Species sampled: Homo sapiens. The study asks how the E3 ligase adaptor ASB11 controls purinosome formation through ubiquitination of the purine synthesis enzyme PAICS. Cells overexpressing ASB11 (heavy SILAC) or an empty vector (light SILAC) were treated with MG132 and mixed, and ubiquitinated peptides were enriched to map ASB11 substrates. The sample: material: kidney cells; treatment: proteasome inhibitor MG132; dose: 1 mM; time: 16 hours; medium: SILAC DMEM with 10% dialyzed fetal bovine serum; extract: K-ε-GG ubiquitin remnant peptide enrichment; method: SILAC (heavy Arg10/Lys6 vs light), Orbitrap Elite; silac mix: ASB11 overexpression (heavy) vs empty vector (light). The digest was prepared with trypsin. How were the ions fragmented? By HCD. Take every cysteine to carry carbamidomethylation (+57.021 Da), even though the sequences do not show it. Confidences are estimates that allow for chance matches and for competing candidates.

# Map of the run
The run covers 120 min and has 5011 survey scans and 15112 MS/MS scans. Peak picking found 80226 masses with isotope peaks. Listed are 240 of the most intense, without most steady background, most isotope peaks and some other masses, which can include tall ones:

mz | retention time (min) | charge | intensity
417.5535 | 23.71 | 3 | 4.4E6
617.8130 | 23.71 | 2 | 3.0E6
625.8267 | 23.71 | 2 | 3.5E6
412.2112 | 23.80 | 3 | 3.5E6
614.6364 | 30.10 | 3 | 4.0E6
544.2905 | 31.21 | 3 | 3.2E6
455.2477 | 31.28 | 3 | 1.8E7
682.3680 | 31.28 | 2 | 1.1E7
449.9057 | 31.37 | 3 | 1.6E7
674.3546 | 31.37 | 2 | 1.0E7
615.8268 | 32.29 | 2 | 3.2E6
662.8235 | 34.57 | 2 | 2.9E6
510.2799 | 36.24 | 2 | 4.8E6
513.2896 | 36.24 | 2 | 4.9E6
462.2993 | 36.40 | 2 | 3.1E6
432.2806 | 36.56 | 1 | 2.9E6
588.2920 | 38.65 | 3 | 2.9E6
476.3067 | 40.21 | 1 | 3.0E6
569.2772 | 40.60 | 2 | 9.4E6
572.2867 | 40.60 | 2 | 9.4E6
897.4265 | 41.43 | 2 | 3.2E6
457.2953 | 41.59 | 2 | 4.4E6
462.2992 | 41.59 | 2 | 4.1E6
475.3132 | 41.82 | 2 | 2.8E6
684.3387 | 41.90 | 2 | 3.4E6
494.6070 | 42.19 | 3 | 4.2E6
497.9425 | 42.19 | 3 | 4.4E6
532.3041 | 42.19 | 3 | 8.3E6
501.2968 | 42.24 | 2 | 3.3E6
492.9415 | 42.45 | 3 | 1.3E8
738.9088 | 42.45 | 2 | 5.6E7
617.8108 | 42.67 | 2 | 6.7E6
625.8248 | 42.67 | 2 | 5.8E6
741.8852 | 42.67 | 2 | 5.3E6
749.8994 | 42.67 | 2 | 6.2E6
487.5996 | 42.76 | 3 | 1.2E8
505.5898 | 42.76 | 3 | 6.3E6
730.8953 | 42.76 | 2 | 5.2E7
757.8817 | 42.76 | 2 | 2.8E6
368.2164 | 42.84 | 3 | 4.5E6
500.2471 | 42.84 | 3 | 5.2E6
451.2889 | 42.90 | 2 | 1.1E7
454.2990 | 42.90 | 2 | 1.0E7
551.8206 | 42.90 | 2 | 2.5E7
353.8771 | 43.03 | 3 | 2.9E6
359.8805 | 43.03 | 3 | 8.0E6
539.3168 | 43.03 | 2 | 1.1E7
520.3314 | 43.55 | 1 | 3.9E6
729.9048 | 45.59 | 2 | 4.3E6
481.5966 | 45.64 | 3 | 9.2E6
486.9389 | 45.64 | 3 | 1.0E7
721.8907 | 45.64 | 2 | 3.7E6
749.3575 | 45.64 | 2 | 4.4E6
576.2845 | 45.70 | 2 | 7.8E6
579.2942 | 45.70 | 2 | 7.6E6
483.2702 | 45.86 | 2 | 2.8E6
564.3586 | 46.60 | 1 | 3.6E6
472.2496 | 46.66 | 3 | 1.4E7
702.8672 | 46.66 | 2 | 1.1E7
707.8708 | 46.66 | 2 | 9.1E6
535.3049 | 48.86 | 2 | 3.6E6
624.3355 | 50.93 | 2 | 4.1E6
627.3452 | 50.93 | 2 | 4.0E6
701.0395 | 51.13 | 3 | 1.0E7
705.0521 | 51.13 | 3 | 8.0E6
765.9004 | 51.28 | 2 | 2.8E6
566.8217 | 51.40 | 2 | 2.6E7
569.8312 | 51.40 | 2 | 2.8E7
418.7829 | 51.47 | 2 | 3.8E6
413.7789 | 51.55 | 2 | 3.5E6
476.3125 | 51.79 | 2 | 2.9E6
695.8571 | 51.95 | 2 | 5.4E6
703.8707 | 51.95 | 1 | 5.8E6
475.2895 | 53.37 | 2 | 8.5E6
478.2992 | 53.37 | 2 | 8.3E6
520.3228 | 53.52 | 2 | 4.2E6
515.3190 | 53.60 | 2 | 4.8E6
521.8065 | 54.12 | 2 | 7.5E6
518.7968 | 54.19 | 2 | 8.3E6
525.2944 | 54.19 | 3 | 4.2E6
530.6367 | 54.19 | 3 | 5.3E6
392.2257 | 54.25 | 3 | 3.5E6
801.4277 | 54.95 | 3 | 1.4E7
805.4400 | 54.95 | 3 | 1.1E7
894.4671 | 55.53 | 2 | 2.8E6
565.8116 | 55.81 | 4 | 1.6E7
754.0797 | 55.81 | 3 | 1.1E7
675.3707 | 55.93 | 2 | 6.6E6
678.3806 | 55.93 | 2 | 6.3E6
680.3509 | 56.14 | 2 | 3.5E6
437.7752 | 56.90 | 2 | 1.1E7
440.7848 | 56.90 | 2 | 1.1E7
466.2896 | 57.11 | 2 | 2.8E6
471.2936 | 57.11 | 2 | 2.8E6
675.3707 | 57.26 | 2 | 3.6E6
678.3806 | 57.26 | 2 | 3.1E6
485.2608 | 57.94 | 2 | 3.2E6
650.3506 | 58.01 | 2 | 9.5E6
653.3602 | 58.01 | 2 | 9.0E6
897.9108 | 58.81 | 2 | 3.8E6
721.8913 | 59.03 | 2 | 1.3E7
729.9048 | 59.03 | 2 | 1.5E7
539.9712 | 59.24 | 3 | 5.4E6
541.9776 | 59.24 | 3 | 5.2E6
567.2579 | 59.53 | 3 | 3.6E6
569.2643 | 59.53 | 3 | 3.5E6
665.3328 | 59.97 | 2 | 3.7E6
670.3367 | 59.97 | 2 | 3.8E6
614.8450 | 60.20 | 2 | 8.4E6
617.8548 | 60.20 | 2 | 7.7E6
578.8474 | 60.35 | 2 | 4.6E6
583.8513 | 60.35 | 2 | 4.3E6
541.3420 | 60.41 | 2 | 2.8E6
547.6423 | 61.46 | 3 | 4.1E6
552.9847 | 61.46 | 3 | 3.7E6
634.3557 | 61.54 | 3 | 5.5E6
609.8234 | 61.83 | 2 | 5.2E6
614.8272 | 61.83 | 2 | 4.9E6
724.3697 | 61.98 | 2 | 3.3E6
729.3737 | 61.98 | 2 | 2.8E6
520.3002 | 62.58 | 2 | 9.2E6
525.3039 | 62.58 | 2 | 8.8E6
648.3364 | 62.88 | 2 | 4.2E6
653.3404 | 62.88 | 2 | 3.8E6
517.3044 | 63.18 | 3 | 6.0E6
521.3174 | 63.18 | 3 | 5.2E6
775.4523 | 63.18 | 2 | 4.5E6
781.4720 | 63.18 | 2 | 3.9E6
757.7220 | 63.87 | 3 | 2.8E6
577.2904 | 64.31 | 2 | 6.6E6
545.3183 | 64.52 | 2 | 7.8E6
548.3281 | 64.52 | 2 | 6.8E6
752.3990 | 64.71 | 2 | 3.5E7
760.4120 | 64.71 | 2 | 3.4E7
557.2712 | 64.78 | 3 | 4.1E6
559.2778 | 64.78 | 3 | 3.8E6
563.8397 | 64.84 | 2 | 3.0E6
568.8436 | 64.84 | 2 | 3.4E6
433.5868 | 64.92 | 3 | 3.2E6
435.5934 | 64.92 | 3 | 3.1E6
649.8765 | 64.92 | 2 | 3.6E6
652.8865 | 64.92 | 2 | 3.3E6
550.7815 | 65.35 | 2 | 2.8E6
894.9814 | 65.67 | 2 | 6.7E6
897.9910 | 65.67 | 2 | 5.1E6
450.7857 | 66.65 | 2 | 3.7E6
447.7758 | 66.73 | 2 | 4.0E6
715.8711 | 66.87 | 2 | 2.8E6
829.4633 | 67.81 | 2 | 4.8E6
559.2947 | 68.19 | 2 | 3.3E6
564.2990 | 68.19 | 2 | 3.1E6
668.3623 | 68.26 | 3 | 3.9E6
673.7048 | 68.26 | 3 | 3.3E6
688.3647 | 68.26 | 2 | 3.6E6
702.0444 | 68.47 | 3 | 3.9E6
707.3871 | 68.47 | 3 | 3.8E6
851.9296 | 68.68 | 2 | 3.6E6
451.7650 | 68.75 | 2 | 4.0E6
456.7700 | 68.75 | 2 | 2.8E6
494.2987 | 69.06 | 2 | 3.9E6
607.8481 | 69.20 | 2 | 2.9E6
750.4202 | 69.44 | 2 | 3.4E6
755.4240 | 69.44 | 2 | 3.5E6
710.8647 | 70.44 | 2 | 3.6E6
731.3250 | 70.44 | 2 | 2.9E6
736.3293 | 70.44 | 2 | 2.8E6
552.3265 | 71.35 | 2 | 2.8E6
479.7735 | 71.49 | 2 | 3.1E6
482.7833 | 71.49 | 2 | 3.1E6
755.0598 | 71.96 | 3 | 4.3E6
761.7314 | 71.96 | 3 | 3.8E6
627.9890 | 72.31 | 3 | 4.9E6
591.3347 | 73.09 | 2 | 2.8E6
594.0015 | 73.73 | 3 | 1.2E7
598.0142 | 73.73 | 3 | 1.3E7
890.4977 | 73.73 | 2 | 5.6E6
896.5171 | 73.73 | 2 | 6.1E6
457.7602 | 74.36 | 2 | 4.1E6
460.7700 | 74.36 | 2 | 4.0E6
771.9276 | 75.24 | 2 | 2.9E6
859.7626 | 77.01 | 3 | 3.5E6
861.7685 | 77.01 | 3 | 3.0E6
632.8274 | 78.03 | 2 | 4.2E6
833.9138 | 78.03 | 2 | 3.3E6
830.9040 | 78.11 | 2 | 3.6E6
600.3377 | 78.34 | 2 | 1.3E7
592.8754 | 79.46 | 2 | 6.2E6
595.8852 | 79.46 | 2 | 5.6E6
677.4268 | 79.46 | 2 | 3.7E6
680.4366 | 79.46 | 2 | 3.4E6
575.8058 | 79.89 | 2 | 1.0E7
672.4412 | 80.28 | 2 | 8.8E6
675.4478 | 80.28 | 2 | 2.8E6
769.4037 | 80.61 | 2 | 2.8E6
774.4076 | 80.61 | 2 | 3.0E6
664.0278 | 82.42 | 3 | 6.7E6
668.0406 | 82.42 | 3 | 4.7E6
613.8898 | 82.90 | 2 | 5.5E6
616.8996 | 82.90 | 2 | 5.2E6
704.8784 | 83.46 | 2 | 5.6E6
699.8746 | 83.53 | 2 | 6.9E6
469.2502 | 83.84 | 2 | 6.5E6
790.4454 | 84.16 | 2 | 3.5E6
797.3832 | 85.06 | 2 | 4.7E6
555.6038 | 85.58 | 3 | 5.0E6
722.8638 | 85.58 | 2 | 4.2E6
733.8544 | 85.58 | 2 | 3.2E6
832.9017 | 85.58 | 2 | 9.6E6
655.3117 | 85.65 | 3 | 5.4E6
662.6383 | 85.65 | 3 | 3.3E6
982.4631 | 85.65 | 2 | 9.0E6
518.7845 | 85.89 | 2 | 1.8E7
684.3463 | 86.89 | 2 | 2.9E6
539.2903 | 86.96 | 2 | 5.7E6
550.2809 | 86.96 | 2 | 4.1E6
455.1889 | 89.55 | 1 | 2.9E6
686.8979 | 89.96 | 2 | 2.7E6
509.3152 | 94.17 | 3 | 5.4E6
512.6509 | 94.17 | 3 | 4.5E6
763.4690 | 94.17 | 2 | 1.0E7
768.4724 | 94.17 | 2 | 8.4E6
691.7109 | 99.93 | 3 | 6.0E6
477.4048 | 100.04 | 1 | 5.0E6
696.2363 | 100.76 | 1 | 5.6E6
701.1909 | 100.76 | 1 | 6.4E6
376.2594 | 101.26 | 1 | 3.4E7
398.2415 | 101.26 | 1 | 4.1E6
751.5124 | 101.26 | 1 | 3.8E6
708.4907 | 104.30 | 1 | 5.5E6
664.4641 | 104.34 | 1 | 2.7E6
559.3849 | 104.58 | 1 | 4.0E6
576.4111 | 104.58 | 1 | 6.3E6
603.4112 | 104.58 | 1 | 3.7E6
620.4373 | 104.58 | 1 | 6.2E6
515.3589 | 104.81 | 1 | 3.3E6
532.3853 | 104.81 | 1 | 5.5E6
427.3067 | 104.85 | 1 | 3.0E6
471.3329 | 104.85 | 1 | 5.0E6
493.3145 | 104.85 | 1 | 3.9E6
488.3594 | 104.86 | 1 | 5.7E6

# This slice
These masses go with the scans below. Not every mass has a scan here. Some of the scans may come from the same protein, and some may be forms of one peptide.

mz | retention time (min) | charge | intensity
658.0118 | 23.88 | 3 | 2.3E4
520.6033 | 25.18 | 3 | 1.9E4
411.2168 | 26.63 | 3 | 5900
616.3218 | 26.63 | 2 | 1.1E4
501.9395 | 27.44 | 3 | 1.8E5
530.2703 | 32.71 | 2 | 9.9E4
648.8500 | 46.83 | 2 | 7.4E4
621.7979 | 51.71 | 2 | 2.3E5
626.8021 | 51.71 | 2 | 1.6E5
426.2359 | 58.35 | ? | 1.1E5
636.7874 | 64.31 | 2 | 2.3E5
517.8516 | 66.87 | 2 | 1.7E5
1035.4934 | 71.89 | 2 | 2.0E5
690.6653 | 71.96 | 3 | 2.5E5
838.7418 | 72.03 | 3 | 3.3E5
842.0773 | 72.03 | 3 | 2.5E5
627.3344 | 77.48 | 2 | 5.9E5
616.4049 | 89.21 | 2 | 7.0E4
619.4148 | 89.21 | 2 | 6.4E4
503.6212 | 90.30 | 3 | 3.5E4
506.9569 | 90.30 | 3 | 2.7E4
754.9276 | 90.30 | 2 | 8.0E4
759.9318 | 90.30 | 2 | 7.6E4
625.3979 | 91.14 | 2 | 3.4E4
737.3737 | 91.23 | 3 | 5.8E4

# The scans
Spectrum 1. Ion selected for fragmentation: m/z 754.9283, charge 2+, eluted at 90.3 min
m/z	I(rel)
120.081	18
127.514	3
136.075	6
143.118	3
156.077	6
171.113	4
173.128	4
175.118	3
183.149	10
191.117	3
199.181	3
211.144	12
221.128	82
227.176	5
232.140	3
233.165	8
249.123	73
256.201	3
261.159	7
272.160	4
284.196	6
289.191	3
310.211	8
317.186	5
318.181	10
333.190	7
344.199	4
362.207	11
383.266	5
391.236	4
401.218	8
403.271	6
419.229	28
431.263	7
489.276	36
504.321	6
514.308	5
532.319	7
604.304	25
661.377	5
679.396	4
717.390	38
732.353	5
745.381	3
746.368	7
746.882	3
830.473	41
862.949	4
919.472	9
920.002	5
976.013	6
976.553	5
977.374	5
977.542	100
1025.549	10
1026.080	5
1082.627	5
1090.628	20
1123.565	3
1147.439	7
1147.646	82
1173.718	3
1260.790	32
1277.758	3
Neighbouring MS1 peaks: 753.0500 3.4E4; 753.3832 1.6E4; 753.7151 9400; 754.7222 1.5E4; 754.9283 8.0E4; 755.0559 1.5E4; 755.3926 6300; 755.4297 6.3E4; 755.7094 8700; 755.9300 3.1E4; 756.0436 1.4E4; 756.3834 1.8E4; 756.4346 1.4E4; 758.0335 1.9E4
Possible sequences:
  TFIGIFLIDGVTGR [99%]
Protein: ER membrane protein complex subunit 1 (EMC1, Q8N766)
Identified fragments:
- 120.081: immonium F
- 143.118: internal IG-28
- 171.113: internal IG
- 175.118: y1
- 199.181: internal LI-28
- 221.128: a2
- 227.176: internal LI
- 232.140: y2
- 233.165: internal FI-28
- 249.123: b2
- 261.159: internal FI
- 284.196: internal IGI
- 318.181: internal FIG
- 333.190: y3
- 344.199: b3-18
- 362.207: b3
- 391.236: a4
- 401.218: b4-18
- 419.229: b4
- 431.263: internal FIGI
- 489.276: y5
- 504.321: a5
- 514.308: b5-18
- 532.319: b5
- 604.304: y6
- 661.377: b6-18
- 717.390: y7
- 830.473: y8
- 977.542: y9
- 1090.628: y10
- 1147.646: y11

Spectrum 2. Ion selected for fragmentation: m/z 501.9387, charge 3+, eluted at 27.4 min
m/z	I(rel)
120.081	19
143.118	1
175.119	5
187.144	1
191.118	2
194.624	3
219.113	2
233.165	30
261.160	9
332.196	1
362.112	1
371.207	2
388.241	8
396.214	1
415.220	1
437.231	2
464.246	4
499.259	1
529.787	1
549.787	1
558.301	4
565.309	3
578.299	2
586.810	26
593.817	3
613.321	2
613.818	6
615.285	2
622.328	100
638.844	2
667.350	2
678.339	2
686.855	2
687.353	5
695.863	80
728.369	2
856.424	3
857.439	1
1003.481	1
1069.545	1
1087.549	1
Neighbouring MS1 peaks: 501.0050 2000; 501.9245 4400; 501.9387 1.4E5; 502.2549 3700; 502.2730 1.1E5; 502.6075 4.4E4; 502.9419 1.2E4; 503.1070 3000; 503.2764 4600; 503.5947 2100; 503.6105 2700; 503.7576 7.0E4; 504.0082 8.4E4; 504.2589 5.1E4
Possible sequences: unassigned

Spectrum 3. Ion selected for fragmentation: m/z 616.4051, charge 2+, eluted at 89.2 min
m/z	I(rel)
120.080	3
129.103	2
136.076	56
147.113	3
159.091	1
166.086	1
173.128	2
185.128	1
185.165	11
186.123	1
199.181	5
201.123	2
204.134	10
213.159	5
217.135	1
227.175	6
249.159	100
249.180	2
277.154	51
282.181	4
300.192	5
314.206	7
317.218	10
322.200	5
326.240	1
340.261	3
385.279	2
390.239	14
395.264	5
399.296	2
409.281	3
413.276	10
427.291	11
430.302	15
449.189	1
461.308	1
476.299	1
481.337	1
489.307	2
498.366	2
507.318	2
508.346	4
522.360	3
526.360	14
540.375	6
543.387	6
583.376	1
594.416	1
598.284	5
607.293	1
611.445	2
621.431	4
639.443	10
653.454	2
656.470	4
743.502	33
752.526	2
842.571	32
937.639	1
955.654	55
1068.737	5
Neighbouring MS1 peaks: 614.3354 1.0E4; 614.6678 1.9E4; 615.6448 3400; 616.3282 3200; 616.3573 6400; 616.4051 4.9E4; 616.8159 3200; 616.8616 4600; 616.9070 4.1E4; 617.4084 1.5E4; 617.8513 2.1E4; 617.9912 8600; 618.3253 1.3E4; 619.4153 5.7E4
Possible sequences:
  YILVSLILLGK [99%]
Protein: COP9 signalosome complex subunit 3 (COPS3, Q9UNS2)
Identified fragments:
- 129.103: y1-18
- 136.076: immonium Y
- 147.113: y1
- 173.128: internal SL-28
- 185.165: internal LV-28
- 186.123: y2-18
- 199.181: internal IL-28
- 201.123: internal SL
- 204.134: y2
- 213.159: internal LV
- 227.175: internal IL
- 249.159: a2
- 277.154: b2
- 300.192: y3-17
- 314.206: internal SLI
- 317.218: y3
- 326.240: internal ILV
- 340.261: internal LIL
- 390.239: b3
- 413.276: y4-17
- 427.291: internal SLIL
- 430.302: y4
- 461.308: a4
- 489.307: b4
- 526.360: y5-17
- 543.387: y5
- 639.443: y6-17
- 656.470: y6
- 743.502: y7
- 842.571: y8
- 937.639: y9-18
- 955.654: y9
- 1068.737: y10

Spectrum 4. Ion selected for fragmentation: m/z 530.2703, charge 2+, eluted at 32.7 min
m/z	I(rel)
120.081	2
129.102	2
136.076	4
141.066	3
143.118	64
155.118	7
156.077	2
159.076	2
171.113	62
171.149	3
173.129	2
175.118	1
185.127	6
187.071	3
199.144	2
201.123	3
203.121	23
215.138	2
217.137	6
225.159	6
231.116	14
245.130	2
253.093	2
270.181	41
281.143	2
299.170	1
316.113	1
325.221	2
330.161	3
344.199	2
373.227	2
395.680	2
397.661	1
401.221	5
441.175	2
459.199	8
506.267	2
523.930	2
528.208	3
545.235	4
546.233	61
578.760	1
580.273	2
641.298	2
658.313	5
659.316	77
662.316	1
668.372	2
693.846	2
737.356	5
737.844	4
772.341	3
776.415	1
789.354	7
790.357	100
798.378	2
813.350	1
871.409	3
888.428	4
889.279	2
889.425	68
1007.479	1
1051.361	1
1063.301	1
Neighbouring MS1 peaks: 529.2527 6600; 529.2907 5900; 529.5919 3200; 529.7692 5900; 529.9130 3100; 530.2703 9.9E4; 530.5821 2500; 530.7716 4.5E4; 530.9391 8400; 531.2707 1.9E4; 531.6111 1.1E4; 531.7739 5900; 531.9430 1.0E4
Possible sequences:
  AVVMISCNR[+10.0083] [99%]
Protein: Cation-dependent mannose-6-phosphate receptor (M6PR, P20645)
Identified fragments:
- 143.118: a2
- 171.113: b2
- 171.149: internal VV-28
- 173.129: internal IS-28
- 185.127: y1
- 199.144: internal VV
- 201.123: internal IS
- 203.121: internal VM-28
- 217.137: internal MI-28
- 231.116: internal VM
- 245.130: internal MI
- 270.181: b3
- 299.170: y2
- 330.161: y5^2
- 344.199: internal VMI
- 373.227: a4
- 395.680: y6^2
- 401.221: b4
- 459.199: y3
- 546.233: y4
- 659.316: y5
- 772.341: y6-18
- 790.357: y6
- 871.409: y7-18
- 889.425: y7

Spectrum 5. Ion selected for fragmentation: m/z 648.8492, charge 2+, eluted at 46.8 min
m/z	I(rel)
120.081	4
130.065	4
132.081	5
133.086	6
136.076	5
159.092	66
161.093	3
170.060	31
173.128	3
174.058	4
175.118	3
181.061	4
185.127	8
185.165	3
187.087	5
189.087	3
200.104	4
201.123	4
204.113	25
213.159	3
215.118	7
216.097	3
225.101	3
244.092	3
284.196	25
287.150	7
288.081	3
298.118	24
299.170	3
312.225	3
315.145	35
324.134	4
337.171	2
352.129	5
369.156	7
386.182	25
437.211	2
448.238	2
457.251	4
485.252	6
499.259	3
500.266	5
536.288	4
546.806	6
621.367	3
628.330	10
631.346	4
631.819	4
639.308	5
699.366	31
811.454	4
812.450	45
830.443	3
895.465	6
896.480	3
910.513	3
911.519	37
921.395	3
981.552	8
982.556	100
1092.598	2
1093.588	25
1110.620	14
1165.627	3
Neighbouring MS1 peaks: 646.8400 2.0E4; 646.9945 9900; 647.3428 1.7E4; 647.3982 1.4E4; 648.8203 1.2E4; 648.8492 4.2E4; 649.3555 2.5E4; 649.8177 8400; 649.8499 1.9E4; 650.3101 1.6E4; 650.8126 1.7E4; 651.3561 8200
Possible sequences:
  WQAVLAQTDVR[+10.0083] [99%]
Protein: Plectin (PLEC, Q15149)
Identified fragments:
- 159.092: immonium W
- 185.127: y1
- 185.165: internal VL-28
- 200.104: internal QA
- 213.159: internal VL
- 284.196: y2
- 287.150: a2
- 298.118: b2-17
- 299.170: internal QAV
- 315.145: b2
- 369.156: b3-17
- 386.182: b3
- 457.251: a4
- 485.252: b4
- 500.266: y4
- 546.806: y10-18^2
- 628.330: y5
- 699.366: y6
- 812.450: y7
- 911.519: y8
- 982.556: y9
- 1092.598: y10-18
- 1093.588: y10-17
- 1110.620: y10

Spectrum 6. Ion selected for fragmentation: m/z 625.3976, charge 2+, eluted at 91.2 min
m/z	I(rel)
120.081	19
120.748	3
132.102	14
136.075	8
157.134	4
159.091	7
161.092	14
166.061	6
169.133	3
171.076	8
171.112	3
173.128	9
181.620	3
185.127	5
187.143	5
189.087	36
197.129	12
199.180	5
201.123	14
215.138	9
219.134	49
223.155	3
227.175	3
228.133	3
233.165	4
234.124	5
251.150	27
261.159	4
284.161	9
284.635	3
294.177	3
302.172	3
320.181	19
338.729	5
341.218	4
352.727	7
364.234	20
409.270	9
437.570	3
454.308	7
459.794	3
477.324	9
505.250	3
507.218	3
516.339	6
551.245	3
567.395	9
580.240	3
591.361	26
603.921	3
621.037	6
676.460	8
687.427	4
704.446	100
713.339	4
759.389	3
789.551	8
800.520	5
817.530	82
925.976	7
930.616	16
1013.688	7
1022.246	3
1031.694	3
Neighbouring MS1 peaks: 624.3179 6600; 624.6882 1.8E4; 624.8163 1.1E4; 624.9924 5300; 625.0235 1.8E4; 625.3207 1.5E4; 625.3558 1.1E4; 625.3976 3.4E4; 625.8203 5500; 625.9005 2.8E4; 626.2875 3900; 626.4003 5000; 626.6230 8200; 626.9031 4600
Possible sequences:
  IHILNLLITSL [99%]
Protein: Nuclear pore complex protein Nup205 (NUP205, Q92621)
Identified fragments:
- 132.102: y1
- 161.092: internal TS-28
- 171.076: internal TS-18
- 187.143: internal IT-28
- 189.087: internal TS
- 197.129: internal IT-18
- 199.180: internal IL-28
- 201.123: y2-18
- 215.138: internal IT
- 219.134: y2
- 223.155: a2
- 227.175: internal IL
- 228.133: internal LN
- 251.150: b2
- 302.172: y3-18
- 320.181: y3
- 341.218: internal ILN
- 352.727: b6^2
- 364.234: b3
- 409.270: b7^2
- 454.308: internal ILNL
- 477.324: b4
- 516.339: b9^2
- 591.361: b5
- 676.460: a6
- 687.427: b6-17
- 704.446: b6
- 817.530: b7
- 930.616: b8

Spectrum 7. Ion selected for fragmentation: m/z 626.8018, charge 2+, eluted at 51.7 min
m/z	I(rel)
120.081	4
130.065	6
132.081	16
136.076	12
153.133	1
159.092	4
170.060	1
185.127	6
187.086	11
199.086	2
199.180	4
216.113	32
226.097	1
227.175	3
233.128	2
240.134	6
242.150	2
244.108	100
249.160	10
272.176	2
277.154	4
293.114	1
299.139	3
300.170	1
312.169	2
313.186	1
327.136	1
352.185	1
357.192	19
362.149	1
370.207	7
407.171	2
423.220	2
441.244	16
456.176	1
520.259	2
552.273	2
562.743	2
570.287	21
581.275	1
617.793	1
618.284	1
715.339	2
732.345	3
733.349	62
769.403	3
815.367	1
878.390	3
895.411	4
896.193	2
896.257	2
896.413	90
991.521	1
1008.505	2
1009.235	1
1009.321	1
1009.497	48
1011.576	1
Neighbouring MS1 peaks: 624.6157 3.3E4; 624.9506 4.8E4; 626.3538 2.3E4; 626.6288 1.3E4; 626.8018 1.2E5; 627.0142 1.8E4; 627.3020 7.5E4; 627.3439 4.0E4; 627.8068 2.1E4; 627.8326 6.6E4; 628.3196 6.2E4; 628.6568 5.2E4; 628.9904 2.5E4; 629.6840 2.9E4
Possible sequences:
  GWLYYEAGQR[+10.0083] [99%]
Protein: Plectin (PLEC, Q15149)
Identified fragments:
- 136.076: immonium Y
- 159.092: immonium W
- 185.127: y1
- 216.113: a2
- 226.097: b2-18
- 244.108: b2
- 249.160: internal LY-28
- 272.176: internal WL-28
- 277.154: internal LY
- 293.114: internal YE
- 299.139: internal YY-28
- 300.170: internal WL
- 313.186: y2
- 327.136: internal YY
- 357.192: b3
- 370.207: y3
- 441.244: y4
- 456.176: internal YYE
- 520.259: b4
- 552.273: y5-18
- 570.287: y5
- 617.793: p-18^2
- 618.284: p-17^2
- 715.339: y6-18
- 733.349: y6
- 896.413: y7
- 1009.497: y8

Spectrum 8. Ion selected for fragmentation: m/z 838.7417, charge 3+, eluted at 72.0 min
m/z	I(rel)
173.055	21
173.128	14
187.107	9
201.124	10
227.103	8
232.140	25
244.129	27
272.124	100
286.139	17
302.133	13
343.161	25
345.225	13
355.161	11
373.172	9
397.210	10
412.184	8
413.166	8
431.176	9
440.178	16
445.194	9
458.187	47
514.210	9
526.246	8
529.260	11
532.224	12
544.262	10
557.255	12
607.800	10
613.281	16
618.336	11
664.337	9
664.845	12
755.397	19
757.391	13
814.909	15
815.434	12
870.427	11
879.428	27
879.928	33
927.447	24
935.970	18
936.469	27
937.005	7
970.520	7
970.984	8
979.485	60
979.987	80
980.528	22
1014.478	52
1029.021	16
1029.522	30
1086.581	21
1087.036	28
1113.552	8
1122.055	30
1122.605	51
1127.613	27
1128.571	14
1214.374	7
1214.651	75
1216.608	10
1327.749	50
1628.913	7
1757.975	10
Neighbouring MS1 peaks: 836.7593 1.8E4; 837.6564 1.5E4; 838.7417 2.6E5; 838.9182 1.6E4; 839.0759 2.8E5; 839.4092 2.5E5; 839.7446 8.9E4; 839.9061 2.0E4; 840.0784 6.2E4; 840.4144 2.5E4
Possible sequences:
  DGVADVSIEDSVISLSGDHCIIGR [99%]
Protein: Superoxide dismutase [Cu-Zn] (SOD1, P00441)
Identified fragments:
- 173.055: b2
- 173.128: internal SI-28
- 187.107: internal VS
- 201.124: internal SI
- 232.140: y2
- 244.129: a3
- 272.124: b3
- 286.139: internal VAD
- 302.133: internal DVS
- 343.161: b4
- 345.225: y3
- 373.172: internal ADVS
- 431.176: internal EDSV
- 440.178: b5-18
- 445.194: internal SIED
- 458.187: b5
- 529.260: a6
- 557.255: b6
- 607.800: y11^2
- 618.336: y5
- 664.337: y12^2
- 664.845: y12^2 isotope
- 755.397: y6
- 814.909: y15^2
- 870.427: y7
- 879.428: y16^2
- 879.928: y16^2 isotope
- 927.447: y8
- 935.970: y17^2
- 936.469: y17^2 isotope
- 979.485: y18^2
- 979.987: y18^2 isotope
- 1014.478: y9
- 1029.021: y19^2
- 1029.522: y19^2 isotope
- 1122.055: y21^2

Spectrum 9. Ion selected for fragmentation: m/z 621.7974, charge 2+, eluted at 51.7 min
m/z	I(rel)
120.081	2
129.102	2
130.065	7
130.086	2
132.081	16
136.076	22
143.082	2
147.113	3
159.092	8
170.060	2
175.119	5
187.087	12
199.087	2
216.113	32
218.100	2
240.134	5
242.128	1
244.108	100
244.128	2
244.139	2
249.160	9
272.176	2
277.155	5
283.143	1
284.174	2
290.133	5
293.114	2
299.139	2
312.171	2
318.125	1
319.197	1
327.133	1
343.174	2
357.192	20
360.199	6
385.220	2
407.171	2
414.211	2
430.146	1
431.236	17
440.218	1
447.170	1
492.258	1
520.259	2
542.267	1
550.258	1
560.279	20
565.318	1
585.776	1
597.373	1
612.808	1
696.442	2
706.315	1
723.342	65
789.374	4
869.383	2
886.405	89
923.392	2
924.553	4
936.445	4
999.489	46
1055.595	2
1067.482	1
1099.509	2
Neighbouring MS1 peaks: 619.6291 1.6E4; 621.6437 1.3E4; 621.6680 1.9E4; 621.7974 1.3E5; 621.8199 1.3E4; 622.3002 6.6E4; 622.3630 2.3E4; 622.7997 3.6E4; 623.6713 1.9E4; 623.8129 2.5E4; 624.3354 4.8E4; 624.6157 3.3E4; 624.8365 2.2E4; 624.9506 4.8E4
Relative to scan 7, this peptide measures about 10.01 Da lighter. Shared peaks include that scan's b2, b3 and b4. Moved by the same mass: scan 7's y1 to 175.119, y3 to 360.199, y4 to 431.236, y5 to 560.279, y6 to 723.342.
Possible sequences:
  GWLYYEAGQR [99%]
Protein: Plectin (PLEC, Q15149)
Identified fragments:
- 136.076: immonium Y
- 159.092: immonium W
- 175.119: y1
- 216.113: a2
- 244.108: b2
- 249.160: internal LY-28
- 277.155: internal LY
- 293.114: internal YE
- 299.139: internal YY-28
- 327.133: internal YY
- 343.174: y3-17
- 357.192: b3
- 360.199: y3
- 414.211: y4-17
- 431.236: y4
- 440.218: internal LYY
- 492.258: a4
- 520.259: b4
- 542.267: y5-18
- 560.279: y5
- 706.315: y6-17
- 723.342: y6
- 869.383: y7-17
- 886.405: y7
- 999.489: y8

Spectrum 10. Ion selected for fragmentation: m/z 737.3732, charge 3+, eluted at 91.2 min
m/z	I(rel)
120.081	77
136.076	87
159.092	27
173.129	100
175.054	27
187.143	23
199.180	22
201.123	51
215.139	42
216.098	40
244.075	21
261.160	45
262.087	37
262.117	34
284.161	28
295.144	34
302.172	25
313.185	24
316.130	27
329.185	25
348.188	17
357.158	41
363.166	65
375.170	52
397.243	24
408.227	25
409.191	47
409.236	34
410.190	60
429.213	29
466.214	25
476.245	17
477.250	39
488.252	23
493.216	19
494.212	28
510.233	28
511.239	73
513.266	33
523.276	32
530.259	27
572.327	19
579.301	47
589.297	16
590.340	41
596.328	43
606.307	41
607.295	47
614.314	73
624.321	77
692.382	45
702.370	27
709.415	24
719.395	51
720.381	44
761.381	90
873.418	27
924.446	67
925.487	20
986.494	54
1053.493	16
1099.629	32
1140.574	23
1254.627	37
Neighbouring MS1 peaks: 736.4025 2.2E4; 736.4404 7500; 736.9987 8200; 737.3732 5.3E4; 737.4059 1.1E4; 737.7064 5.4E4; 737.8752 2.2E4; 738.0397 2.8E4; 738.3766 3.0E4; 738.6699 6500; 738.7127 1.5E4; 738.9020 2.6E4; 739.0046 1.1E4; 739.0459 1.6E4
Possible sequences:
  TVTIWEIINSEYFTAEQR[+10.0083] [90%]
Protein: Plectin (PLEC, Q15149)
Identified fragments:
- 120.081: immonium F
- 136.076: immonium Y
- 159.092: immonium W
- 173.129: a2
- 201.123: b2
- 284.161: b3-18
- 302.172: b3
- 313.185: y2
- 397.243: b4-18
- 429.213: internal IWE
- 513.266: y4
- 530.259: internal TIWE
- 614.314: y5
- 761.381: y6
- 924.446: y7
- 1053.493: y8

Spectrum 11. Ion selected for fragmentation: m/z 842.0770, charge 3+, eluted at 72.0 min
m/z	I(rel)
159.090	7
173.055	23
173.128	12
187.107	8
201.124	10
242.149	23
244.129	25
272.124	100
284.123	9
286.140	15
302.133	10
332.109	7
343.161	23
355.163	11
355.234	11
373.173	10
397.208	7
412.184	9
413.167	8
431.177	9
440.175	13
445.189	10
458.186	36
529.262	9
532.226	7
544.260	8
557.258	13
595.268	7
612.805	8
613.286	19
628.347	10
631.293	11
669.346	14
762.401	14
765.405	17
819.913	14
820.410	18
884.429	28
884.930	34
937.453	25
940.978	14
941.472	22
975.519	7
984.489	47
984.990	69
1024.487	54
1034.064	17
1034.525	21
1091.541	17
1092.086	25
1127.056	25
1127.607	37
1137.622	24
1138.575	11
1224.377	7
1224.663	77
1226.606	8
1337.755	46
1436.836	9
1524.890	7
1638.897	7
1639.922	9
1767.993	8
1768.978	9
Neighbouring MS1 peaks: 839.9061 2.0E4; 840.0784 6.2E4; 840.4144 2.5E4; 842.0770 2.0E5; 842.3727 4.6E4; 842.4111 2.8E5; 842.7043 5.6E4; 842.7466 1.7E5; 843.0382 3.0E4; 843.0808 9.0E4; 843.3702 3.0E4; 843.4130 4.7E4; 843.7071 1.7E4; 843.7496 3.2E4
Compared with scan 8, this peptide measures about 10.01 Da heavier. The peaks in common include scan 8's b2, b3, b4, b5 and b6. Moved by the same mass: that scan's y2 to 242.149, y3 to 355.234, y5 to 628.347, y6 to 765.405, y8 to 937.453.
Possible sequences:
  DGVADVSIEDSVISLSGDHCIIGR[+10.0083] [99%]
Protein: Superoxide dismutase [Cu-Zn] (SOD1, P00441)
Identified fragments:
- 173.055: b2
- 173.128: internal SI-28
- 187.107: internal VS
- 201.124: internal SI
- 242.149: y2
- 244.129: a3
- 272.124: b3
- 284.123: internal DVS-18
- 286.140: internal VAD
- 302.133: internal DVS
- 332.109: internal EDS
- 343.161: b4
- 355.234: y3
- 373.173: internal ADVS
- 431.177: internal EDSV
- 440.175: b5-18
- 445.189: internal SIED
- 458.186: b5
- 529.262: a6
- 557.258: b6
- 612.805: y11^2
- 628.347: y5
- 669.346: y12^2
- 762.401: y14^2
- 765.405: y6
- 819.913: y15^2
- 820.410: y15^2 isotope
- 884.429: y16^2
- 884.930: y16^2 isotope
- 937.453: y8
- 940.978: y17^2
- 941.472: y17^2 isotope
- 984.489: y18^2
- 984.990: y18^2 isotope
- 1024.487: y9
- 1091.541: y20^2
- 1127.056: y21^2

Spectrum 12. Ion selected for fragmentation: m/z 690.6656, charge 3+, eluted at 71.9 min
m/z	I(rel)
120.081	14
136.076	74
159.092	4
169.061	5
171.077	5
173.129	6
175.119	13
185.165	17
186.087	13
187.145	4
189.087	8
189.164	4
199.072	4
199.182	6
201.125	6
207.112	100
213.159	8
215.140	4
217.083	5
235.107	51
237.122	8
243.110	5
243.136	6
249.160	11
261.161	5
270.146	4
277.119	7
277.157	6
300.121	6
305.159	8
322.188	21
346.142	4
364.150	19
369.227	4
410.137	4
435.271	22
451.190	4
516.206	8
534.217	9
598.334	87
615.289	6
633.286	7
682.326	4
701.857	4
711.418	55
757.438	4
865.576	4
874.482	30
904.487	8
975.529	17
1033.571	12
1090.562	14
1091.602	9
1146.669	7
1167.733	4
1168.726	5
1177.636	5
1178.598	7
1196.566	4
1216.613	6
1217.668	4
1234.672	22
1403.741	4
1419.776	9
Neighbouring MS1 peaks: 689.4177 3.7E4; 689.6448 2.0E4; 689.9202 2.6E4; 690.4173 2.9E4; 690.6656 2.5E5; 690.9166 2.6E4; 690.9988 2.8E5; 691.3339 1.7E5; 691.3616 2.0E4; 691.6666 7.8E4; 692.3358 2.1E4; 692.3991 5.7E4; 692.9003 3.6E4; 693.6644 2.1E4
Possible sequences:
  SFESTVGQGSDTYIYIFR [99%]
Protein: Cation-dependent mannose-6-phosphate receptor (M6PR, P20645)
Identified fragments:
- 120.081: immonium F
- 136.076: immonium Y
- 171.077: internal ST-18
- 173.129: internal TV-28
- 175.119: y1
- 186.087: internal GQ
- 189.087: internal ST
- 199.072: internal ES-18
- 201.125: internal TV
- 207.112: a2
- 217.083: internal ES
- 235.107: b2
- 243.110: internal GQG
- 249.160: internal YI-28
- 261.161: internal IF
- 277.119: internal FE
- 277.157: internal YI
- 305.159: y2-17
- 322.188: y2
- 346.142: b3-18
- 364.150: b3
- 435.271: y3
- 534.217: b5-18
- 598.334: y4
- 633.286: b6-18
- 711.418: y5
- 874.482: y6
- 975.529: y7
- 1090.562: y8

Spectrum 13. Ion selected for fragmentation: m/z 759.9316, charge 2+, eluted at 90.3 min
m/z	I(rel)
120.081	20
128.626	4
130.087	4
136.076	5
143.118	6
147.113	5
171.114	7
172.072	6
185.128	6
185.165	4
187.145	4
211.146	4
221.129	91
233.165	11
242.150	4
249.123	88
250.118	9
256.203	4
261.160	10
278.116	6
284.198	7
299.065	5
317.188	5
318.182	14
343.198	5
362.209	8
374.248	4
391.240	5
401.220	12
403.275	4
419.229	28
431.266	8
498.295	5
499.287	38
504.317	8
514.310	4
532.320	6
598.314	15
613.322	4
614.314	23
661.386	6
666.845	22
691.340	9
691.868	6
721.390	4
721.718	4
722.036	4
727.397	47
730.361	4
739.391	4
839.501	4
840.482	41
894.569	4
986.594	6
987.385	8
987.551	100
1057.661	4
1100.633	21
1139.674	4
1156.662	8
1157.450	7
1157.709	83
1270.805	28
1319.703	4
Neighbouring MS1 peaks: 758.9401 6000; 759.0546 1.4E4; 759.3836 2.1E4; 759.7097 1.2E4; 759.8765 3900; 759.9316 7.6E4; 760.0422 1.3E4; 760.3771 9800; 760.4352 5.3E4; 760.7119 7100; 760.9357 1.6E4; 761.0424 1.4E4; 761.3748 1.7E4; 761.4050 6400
Compared with scan 1, the neutral mass is about 10.01 Da heavier. Recurring here: that scan's b2, b3, b4 and b5. Shifted by that mass: that scan's y1 to 185.128, y2 to 242.150, y3 to 343.198, y5 to 499.287, y6 to 614.314.
Possible sequences:
  TFIGIFLIDGVTGR[+10.0083] [99%]
Protein: ER membrane protein complex subunit 1 (EMC1, Q8N766)
Identified fragments:
- 120.081: immonium F
- 143.118: internal IG-28
- 171.114: internal IG
- 185.128: y1
- 221.129: a2
- 233.165: internal FI-28
- 242.150: y2
- 249.123: b2
- 261.160: internal FI
- 284.198: internal IGI
- 318.182: internal FIG
- 343.198: y3
- 362.209: b3
- 374.248: internal IFL
- 391.240: a4
- 401.220: b4-18
- 419.229: b4
- 431.266: internal FIGI
- 499.287: y5
- 504.317: a5
- 514.310: b5-18
- 532.320: b5
- 614.314: y6
- 727.397: y7
- 840.482: y8
- 987.551: y9
- 1100.633: y10

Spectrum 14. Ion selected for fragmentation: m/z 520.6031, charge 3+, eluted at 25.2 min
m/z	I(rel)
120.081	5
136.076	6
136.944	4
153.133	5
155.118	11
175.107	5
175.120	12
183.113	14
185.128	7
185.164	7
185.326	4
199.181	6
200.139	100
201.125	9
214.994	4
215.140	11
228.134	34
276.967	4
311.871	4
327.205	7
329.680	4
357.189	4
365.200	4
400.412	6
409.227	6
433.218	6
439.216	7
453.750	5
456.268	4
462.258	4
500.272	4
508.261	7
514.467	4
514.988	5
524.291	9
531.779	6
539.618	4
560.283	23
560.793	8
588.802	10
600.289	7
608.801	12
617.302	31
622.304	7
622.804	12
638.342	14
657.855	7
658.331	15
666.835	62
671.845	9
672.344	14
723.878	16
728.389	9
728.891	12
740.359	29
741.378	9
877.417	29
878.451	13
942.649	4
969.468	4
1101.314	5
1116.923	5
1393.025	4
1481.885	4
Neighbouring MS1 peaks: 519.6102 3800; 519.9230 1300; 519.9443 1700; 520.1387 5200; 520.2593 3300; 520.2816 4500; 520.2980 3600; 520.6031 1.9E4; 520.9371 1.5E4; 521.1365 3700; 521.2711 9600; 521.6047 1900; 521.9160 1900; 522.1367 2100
Possible sequences:
  NLVNK[+114.0429]HSETFTR [99%]
Protein: COP9 signalosome complex subunit 3 (COPS3, Q9UNS2)
Identified fragments:
- 120.081: immonium F
- 175.120: y1
- 200.139: a2
- 228.134: b2
- 327.205: b3
- 357.189: internal NK[+114.0429]
- 439.216: y7^2
- 524.291: y4
- 560.283: y8^2
- 560.793: y8^2 isotope
- 608.801: y9-17^2
- 617.302: y9^2
- 658.331: y10-17^2
- 666.835: y10^2
- 740.359: y6
- 877.417: y7

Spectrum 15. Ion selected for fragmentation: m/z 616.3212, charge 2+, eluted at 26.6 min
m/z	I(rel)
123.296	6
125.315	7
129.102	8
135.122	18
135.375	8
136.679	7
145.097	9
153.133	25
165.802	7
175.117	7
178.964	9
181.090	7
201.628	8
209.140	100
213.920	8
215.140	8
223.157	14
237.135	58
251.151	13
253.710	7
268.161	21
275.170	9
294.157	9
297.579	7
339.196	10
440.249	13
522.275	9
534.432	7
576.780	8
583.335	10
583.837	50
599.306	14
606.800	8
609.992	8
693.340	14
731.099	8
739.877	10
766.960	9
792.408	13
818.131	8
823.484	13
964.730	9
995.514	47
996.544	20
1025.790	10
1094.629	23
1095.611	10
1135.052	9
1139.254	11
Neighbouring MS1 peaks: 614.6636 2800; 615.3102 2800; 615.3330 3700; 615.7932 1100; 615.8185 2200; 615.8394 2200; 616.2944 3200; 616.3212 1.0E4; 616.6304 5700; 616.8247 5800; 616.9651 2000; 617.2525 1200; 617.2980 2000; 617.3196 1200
Possible sequences:
  HVGDLGNVTADK[+6.0201] [99%]
Protein: Superoxide dismutase [Cu-Zn] (SOD1, P00441)
Identified fragments:
- 135.122: y1-18
- 153.133: y1
- 209.140: a2
- 237.135: b2
- 268.161: y2
- 294.157: b3
- 339.196: y3
- 440.249: y4
- 522.275: b5
- 693.340: b7
- 792.408: b8
- 823.484: y8
- 995.514: y10

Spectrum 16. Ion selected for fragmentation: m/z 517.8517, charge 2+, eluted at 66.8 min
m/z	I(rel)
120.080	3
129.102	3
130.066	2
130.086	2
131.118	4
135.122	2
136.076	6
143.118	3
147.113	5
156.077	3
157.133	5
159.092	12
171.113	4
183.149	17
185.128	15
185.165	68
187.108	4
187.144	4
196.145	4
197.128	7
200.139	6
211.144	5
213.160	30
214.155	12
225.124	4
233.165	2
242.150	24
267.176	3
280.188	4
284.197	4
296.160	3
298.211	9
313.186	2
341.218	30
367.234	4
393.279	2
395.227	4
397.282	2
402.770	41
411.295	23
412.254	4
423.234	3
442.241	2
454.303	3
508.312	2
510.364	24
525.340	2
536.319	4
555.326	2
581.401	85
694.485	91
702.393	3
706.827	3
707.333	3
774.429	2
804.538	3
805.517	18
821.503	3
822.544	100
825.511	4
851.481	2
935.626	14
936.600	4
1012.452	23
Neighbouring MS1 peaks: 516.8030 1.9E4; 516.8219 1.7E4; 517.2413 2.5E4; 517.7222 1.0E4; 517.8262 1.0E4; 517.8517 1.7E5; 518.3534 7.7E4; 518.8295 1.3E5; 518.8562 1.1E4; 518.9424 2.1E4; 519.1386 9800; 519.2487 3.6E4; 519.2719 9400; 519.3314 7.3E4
Possible sequences:
  VLQIAVILR[+10.0083] [99%]
Protein: AT-rich interactive domain-containing protein 2 (ARID2, Q68CP9)
Identified fragments:
- 143.118: internal AV-28
- 171.113: internal AV
- 185.128: y1
- 185.165: a2
- 213.160: b2
- 214.155: internal LQ-28
- 242.150: internal LQ
- 284.197: internal IAV
- 298.211: y2
- 313.186: internal QIA
- 341.218: b3
- 393.279: y3-18
- 397.282: internal IAVI
- 411.295: y3
- 412.254: internal QIAV
- 454.303: b4
- 508.312: b5-17
- 510.364: y4
- 525.340: b5
- 581.401: y5
- 694.485: y6
- 805.517: y7-17
- 822.544: y7
- 935.626: y8

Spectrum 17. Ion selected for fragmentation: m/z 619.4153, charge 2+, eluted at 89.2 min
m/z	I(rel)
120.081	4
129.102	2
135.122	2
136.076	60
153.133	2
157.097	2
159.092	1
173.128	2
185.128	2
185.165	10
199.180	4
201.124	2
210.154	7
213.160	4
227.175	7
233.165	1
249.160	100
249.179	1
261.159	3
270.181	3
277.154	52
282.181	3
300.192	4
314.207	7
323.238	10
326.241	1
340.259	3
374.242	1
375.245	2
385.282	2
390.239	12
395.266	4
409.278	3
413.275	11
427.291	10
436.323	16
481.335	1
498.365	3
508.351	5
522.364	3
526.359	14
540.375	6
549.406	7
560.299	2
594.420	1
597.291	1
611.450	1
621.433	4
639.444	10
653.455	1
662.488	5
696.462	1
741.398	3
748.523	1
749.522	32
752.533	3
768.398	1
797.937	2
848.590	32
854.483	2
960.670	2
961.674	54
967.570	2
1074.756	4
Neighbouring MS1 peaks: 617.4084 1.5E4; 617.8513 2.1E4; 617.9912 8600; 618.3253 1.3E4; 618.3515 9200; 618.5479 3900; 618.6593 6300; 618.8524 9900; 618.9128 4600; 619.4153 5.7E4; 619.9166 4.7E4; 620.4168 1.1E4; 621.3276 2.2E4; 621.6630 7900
Relative to scan 3, this peptide measures about 6.02 Da heavier. Recurring here: that scan's b2 and b3. Shifted by that mass: that scan's y1 to 153.133, y2 to 210.154, y3 to 323.238, y4 to 436.323, y5 to 549.406.
Possible sequences:
  YILVSLILLGK[+6.0201] [99%]
Protein: COP9 signalosome complex subunit 3 (COPS3, Q9UNS2)
Identified fragments:
- 135.122: y1-18
- 136.076: immonium Y
- 153.133: y1
- 173.128: internal SL-28
- 185.165: internal LV-28
- 199.180: internal IL-28
- 201.124: internal SL
- 210.154: y2
- 213.160: internal LV
- 227.175: internal IL
- 249.160: a2
- 277.154: b2
- 282.181: internal LVS-18
- 300.192: internal LVS
- 314.207: internal SLI
- 323.238: y3
- 326.241: internal ILV
- 340.259: internal LIL
- 390.239: b3
- 413.275: internal ILVS
- 427.291: internal SLIL
- 436.323: y4
- 481.335: y9^2
- 549.406: y5
- 662.488: y6
- 749.522: y7
- 848.590: y8
- 961.674: y9
- 1074.756: y10

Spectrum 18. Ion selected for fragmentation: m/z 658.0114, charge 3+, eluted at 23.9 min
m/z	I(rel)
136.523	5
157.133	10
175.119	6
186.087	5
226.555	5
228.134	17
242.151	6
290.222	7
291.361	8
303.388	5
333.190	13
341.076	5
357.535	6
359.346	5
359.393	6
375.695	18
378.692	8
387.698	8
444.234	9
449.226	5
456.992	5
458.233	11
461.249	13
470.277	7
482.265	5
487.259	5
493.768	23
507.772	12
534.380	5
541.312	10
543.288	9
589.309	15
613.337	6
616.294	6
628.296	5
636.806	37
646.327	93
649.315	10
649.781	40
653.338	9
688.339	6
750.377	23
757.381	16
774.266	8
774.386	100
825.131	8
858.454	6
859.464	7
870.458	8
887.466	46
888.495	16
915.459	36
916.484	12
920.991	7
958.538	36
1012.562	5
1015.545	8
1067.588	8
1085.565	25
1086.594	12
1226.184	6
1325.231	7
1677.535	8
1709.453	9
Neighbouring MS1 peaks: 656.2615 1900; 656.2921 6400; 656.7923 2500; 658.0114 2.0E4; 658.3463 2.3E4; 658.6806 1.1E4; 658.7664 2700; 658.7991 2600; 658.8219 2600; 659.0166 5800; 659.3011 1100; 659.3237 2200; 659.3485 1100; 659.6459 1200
Possible sequences:
  VQK[+114.0429]ASTEGVAIQGQQGTR [99%]
Protein: Nuclear pore complex protein Nup205 (NUP205, Q92621)
Identified fragments:
- 175.119: y1
- 186.087: internal QG
- 228.134: b2
- 242.151: internal IQ
- 333.190: y3
- 378.692: y7-18^2
- 387.698: y7^2
- 444.234: y8^2
- 449.226: b8-18^2
- 458.233: b8^2
- 461.249: y4
- 470.277: b3
- 507.772: b9^2
- 541.312: b4
- 543.288: b10^2
- 589.309: y5
- 613.337: y12-18^2
- 646.327: y6
- 757.381: y7-17
- 774.386: y7
- 858.454: b7
- 870.458: y8-17
- 887.466: y8
- 915.459: b8
- 1085.565: b10

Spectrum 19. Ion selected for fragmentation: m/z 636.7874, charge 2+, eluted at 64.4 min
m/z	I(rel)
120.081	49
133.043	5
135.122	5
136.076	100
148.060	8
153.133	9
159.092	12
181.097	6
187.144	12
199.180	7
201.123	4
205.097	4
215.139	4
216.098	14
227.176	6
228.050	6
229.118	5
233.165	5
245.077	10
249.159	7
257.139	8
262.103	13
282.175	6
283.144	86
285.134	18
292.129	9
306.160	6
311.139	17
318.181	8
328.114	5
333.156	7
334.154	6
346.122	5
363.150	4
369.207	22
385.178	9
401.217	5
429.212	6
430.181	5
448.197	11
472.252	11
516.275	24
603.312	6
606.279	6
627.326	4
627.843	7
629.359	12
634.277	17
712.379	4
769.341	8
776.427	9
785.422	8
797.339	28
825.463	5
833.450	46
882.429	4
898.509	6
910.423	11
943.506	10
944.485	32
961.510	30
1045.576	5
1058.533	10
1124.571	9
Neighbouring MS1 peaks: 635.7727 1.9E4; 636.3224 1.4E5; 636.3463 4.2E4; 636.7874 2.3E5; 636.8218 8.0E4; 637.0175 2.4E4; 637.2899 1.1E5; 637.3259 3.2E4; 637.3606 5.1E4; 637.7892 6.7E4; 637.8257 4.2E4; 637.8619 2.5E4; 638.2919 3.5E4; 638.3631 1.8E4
Possible sequences:
  HFYWYLTNE [99%]
Protein: Plectin (PLEC, Q15149) (or a close relative)
Identified fragments:
- 120.081: immonium F
- 136.076: immonium Y
- 148.060: y1
- 159.092: immonium W
- 245.077: y2-17
- 257.139: a2
- 262.103: y2
- 285.134: b2
- 346.122: y3-17
- 363.150: y3
- 448.197: b3
- 606.279: a4
- 634.277: b4
- 769.341: a5
- 797.339: b5
- 882.429: a6
- 910.423: b6

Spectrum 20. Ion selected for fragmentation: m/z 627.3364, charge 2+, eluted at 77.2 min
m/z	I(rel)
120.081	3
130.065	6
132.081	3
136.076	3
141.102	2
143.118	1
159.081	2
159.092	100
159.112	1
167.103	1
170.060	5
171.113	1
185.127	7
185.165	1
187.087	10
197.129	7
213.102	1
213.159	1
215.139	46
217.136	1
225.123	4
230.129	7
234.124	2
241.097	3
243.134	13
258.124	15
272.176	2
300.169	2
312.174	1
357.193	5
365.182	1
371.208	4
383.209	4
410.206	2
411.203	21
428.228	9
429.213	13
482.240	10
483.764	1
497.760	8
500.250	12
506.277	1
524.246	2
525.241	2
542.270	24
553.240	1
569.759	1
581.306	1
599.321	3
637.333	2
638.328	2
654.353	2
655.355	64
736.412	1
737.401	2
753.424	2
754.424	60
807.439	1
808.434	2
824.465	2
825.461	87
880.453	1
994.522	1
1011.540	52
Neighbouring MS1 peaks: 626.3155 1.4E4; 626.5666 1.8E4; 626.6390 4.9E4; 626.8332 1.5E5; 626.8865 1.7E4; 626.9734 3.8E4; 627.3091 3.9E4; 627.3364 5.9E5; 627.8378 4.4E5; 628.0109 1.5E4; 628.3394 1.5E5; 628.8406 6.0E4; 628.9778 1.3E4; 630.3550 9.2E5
Possible sequences:
  ELWAVLNGWR[+10.0083] [99%]
Protein: Sorcin (SRI, P30626)
Identified fragments:
- 143.118: internal AV-28
- 159.092: immonium W
- 171.113: internal AV
- 185.127: y1
- 185.165: internal VL-28
- 213.159: internal VL
- 215.139: a2
- 225.123: b2-18
- 230.129: internal WA-28
- 243.134: b2
- 258.124: internal WA
- 272.176: internal LW-28
- 300.169: internal LW
- 357.193: internal WAV
- 371.208: y2
- 411.203: b3-18
- 428.228: y3
- 429.213: b3
- 482.240: b4-18
- 497.760: y8-17^2
- 500.250: b4
- 506.277: y8^2
- 525.241: y4-17
- 542.270: y4
- 581.306: b5-18
- 599.321: b5
- 638.328: y5-17
- 655.355: y5
- 737.401: y6-17
- 754.424: y6
- 808.434: b7-18
- 825.461: y7
- 994.522: y8-17
- 1011.540: y8

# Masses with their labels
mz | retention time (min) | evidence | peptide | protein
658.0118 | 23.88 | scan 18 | VQK[+114.0429]ASTEGVAIQGQQGTR | NUP205
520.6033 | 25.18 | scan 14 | NLVNK[+114.0429]HSETFTR | COPS3
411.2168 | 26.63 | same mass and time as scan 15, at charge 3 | HVGDLGNVTADK[+6.0201] | SOD1
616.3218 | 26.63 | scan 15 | HVGDLGNVTADK[+6.0201] | SOD1
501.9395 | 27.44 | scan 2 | not assigned | -
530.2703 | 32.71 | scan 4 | AVVMISCNR[+10.0083] | M6PR
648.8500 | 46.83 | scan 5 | WQAVLAQTDVR[+10.0083] | PLEC
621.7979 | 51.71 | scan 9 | GWLYYEAGQR | PLEC
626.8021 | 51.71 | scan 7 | GWLYYEAGQR[+10.0083] | PLEC
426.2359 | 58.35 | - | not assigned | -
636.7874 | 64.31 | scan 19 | HFYWYLTNE | PLEC (or a close relative)
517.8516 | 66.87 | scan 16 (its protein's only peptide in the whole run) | VLQIAVILR[+10.0083] | ARID2 (rests on one peptide)
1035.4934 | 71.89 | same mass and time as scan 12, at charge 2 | SFESTVGQGSDTYIYIFR | M6PR
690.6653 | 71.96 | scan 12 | SFESTVGQGSDTYIYIFR | M6PR
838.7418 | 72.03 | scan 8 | DGVADVSIEDSVISLSGDHCIIGR | SOD1
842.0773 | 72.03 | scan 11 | DGVADVSIEDSVISLSGDHCIIGR[+10.0083] | SOD1
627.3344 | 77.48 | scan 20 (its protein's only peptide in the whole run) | ELWAVLNGWR[+10.0083] | SRI (rests on one peptide)
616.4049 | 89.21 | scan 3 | YILVSLILLGK | COPS3
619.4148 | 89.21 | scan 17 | YILVSLILLGK[+6.0201] | COPS3
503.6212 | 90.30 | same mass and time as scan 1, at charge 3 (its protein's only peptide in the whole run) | TFIGIFLIDGVTGR | EMC1 (rests on one peptide)
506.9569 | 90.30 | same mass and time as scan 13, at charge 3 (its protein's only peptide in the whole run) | TFIGIFLIDGVTGR[+10.0083] | EMC1 (rests on one peptide)
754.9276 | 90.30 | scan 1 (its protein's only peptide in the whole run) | TFIGIFLIDGVTGR | EMC1 (rests on one peptide)
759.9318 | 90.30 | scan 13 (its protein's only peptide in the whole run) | TFIGIFLIDGVTGR[+10.0083] | EMC1 (rests on one peptide)
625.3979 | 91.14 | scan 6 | IHILNLLITSL | NUP205
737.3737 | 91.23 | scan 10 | TVTIWEIINSEYFTAEQR[+10.0083] | PLEC

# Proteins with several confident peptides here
- Scans 3, 14 and 17: 2 peptides of COP9 signalosome complex subunit 3 (COPS3, Q9UNS2). These scans cover residues 227-237 and 277-288 of its 423 residues.
- Scans 4 and 12: 2 peptides of Cation-dependent mannose-6-phosphate receptor (M6PR, P20645). These scans cover residues 59-76 and 139-147 of its 277 residues.
- Scans 5, 7, 9, 10 and 19: 4 peptides of Plectin (PLEC, Q15149). These scans cover residues 69-77, 1325-1335, 3058-3075 and 4514-4523 of its 4684 residues. 1 of the peptides could also come from a close relative.
- Scans 6 and 18: 2 peptides of Nuclear pore complex protein Nup205 (NUP205, Q92621). These scans cover residues 67-84 and 985-995 of its 2012 residues.
- Scans 8, 11 and 15: 2 peptides of Superoxide dismutase [Cu-Zn] (SOD1, P00441). These scans cover residues 81-116 of its 154 residues.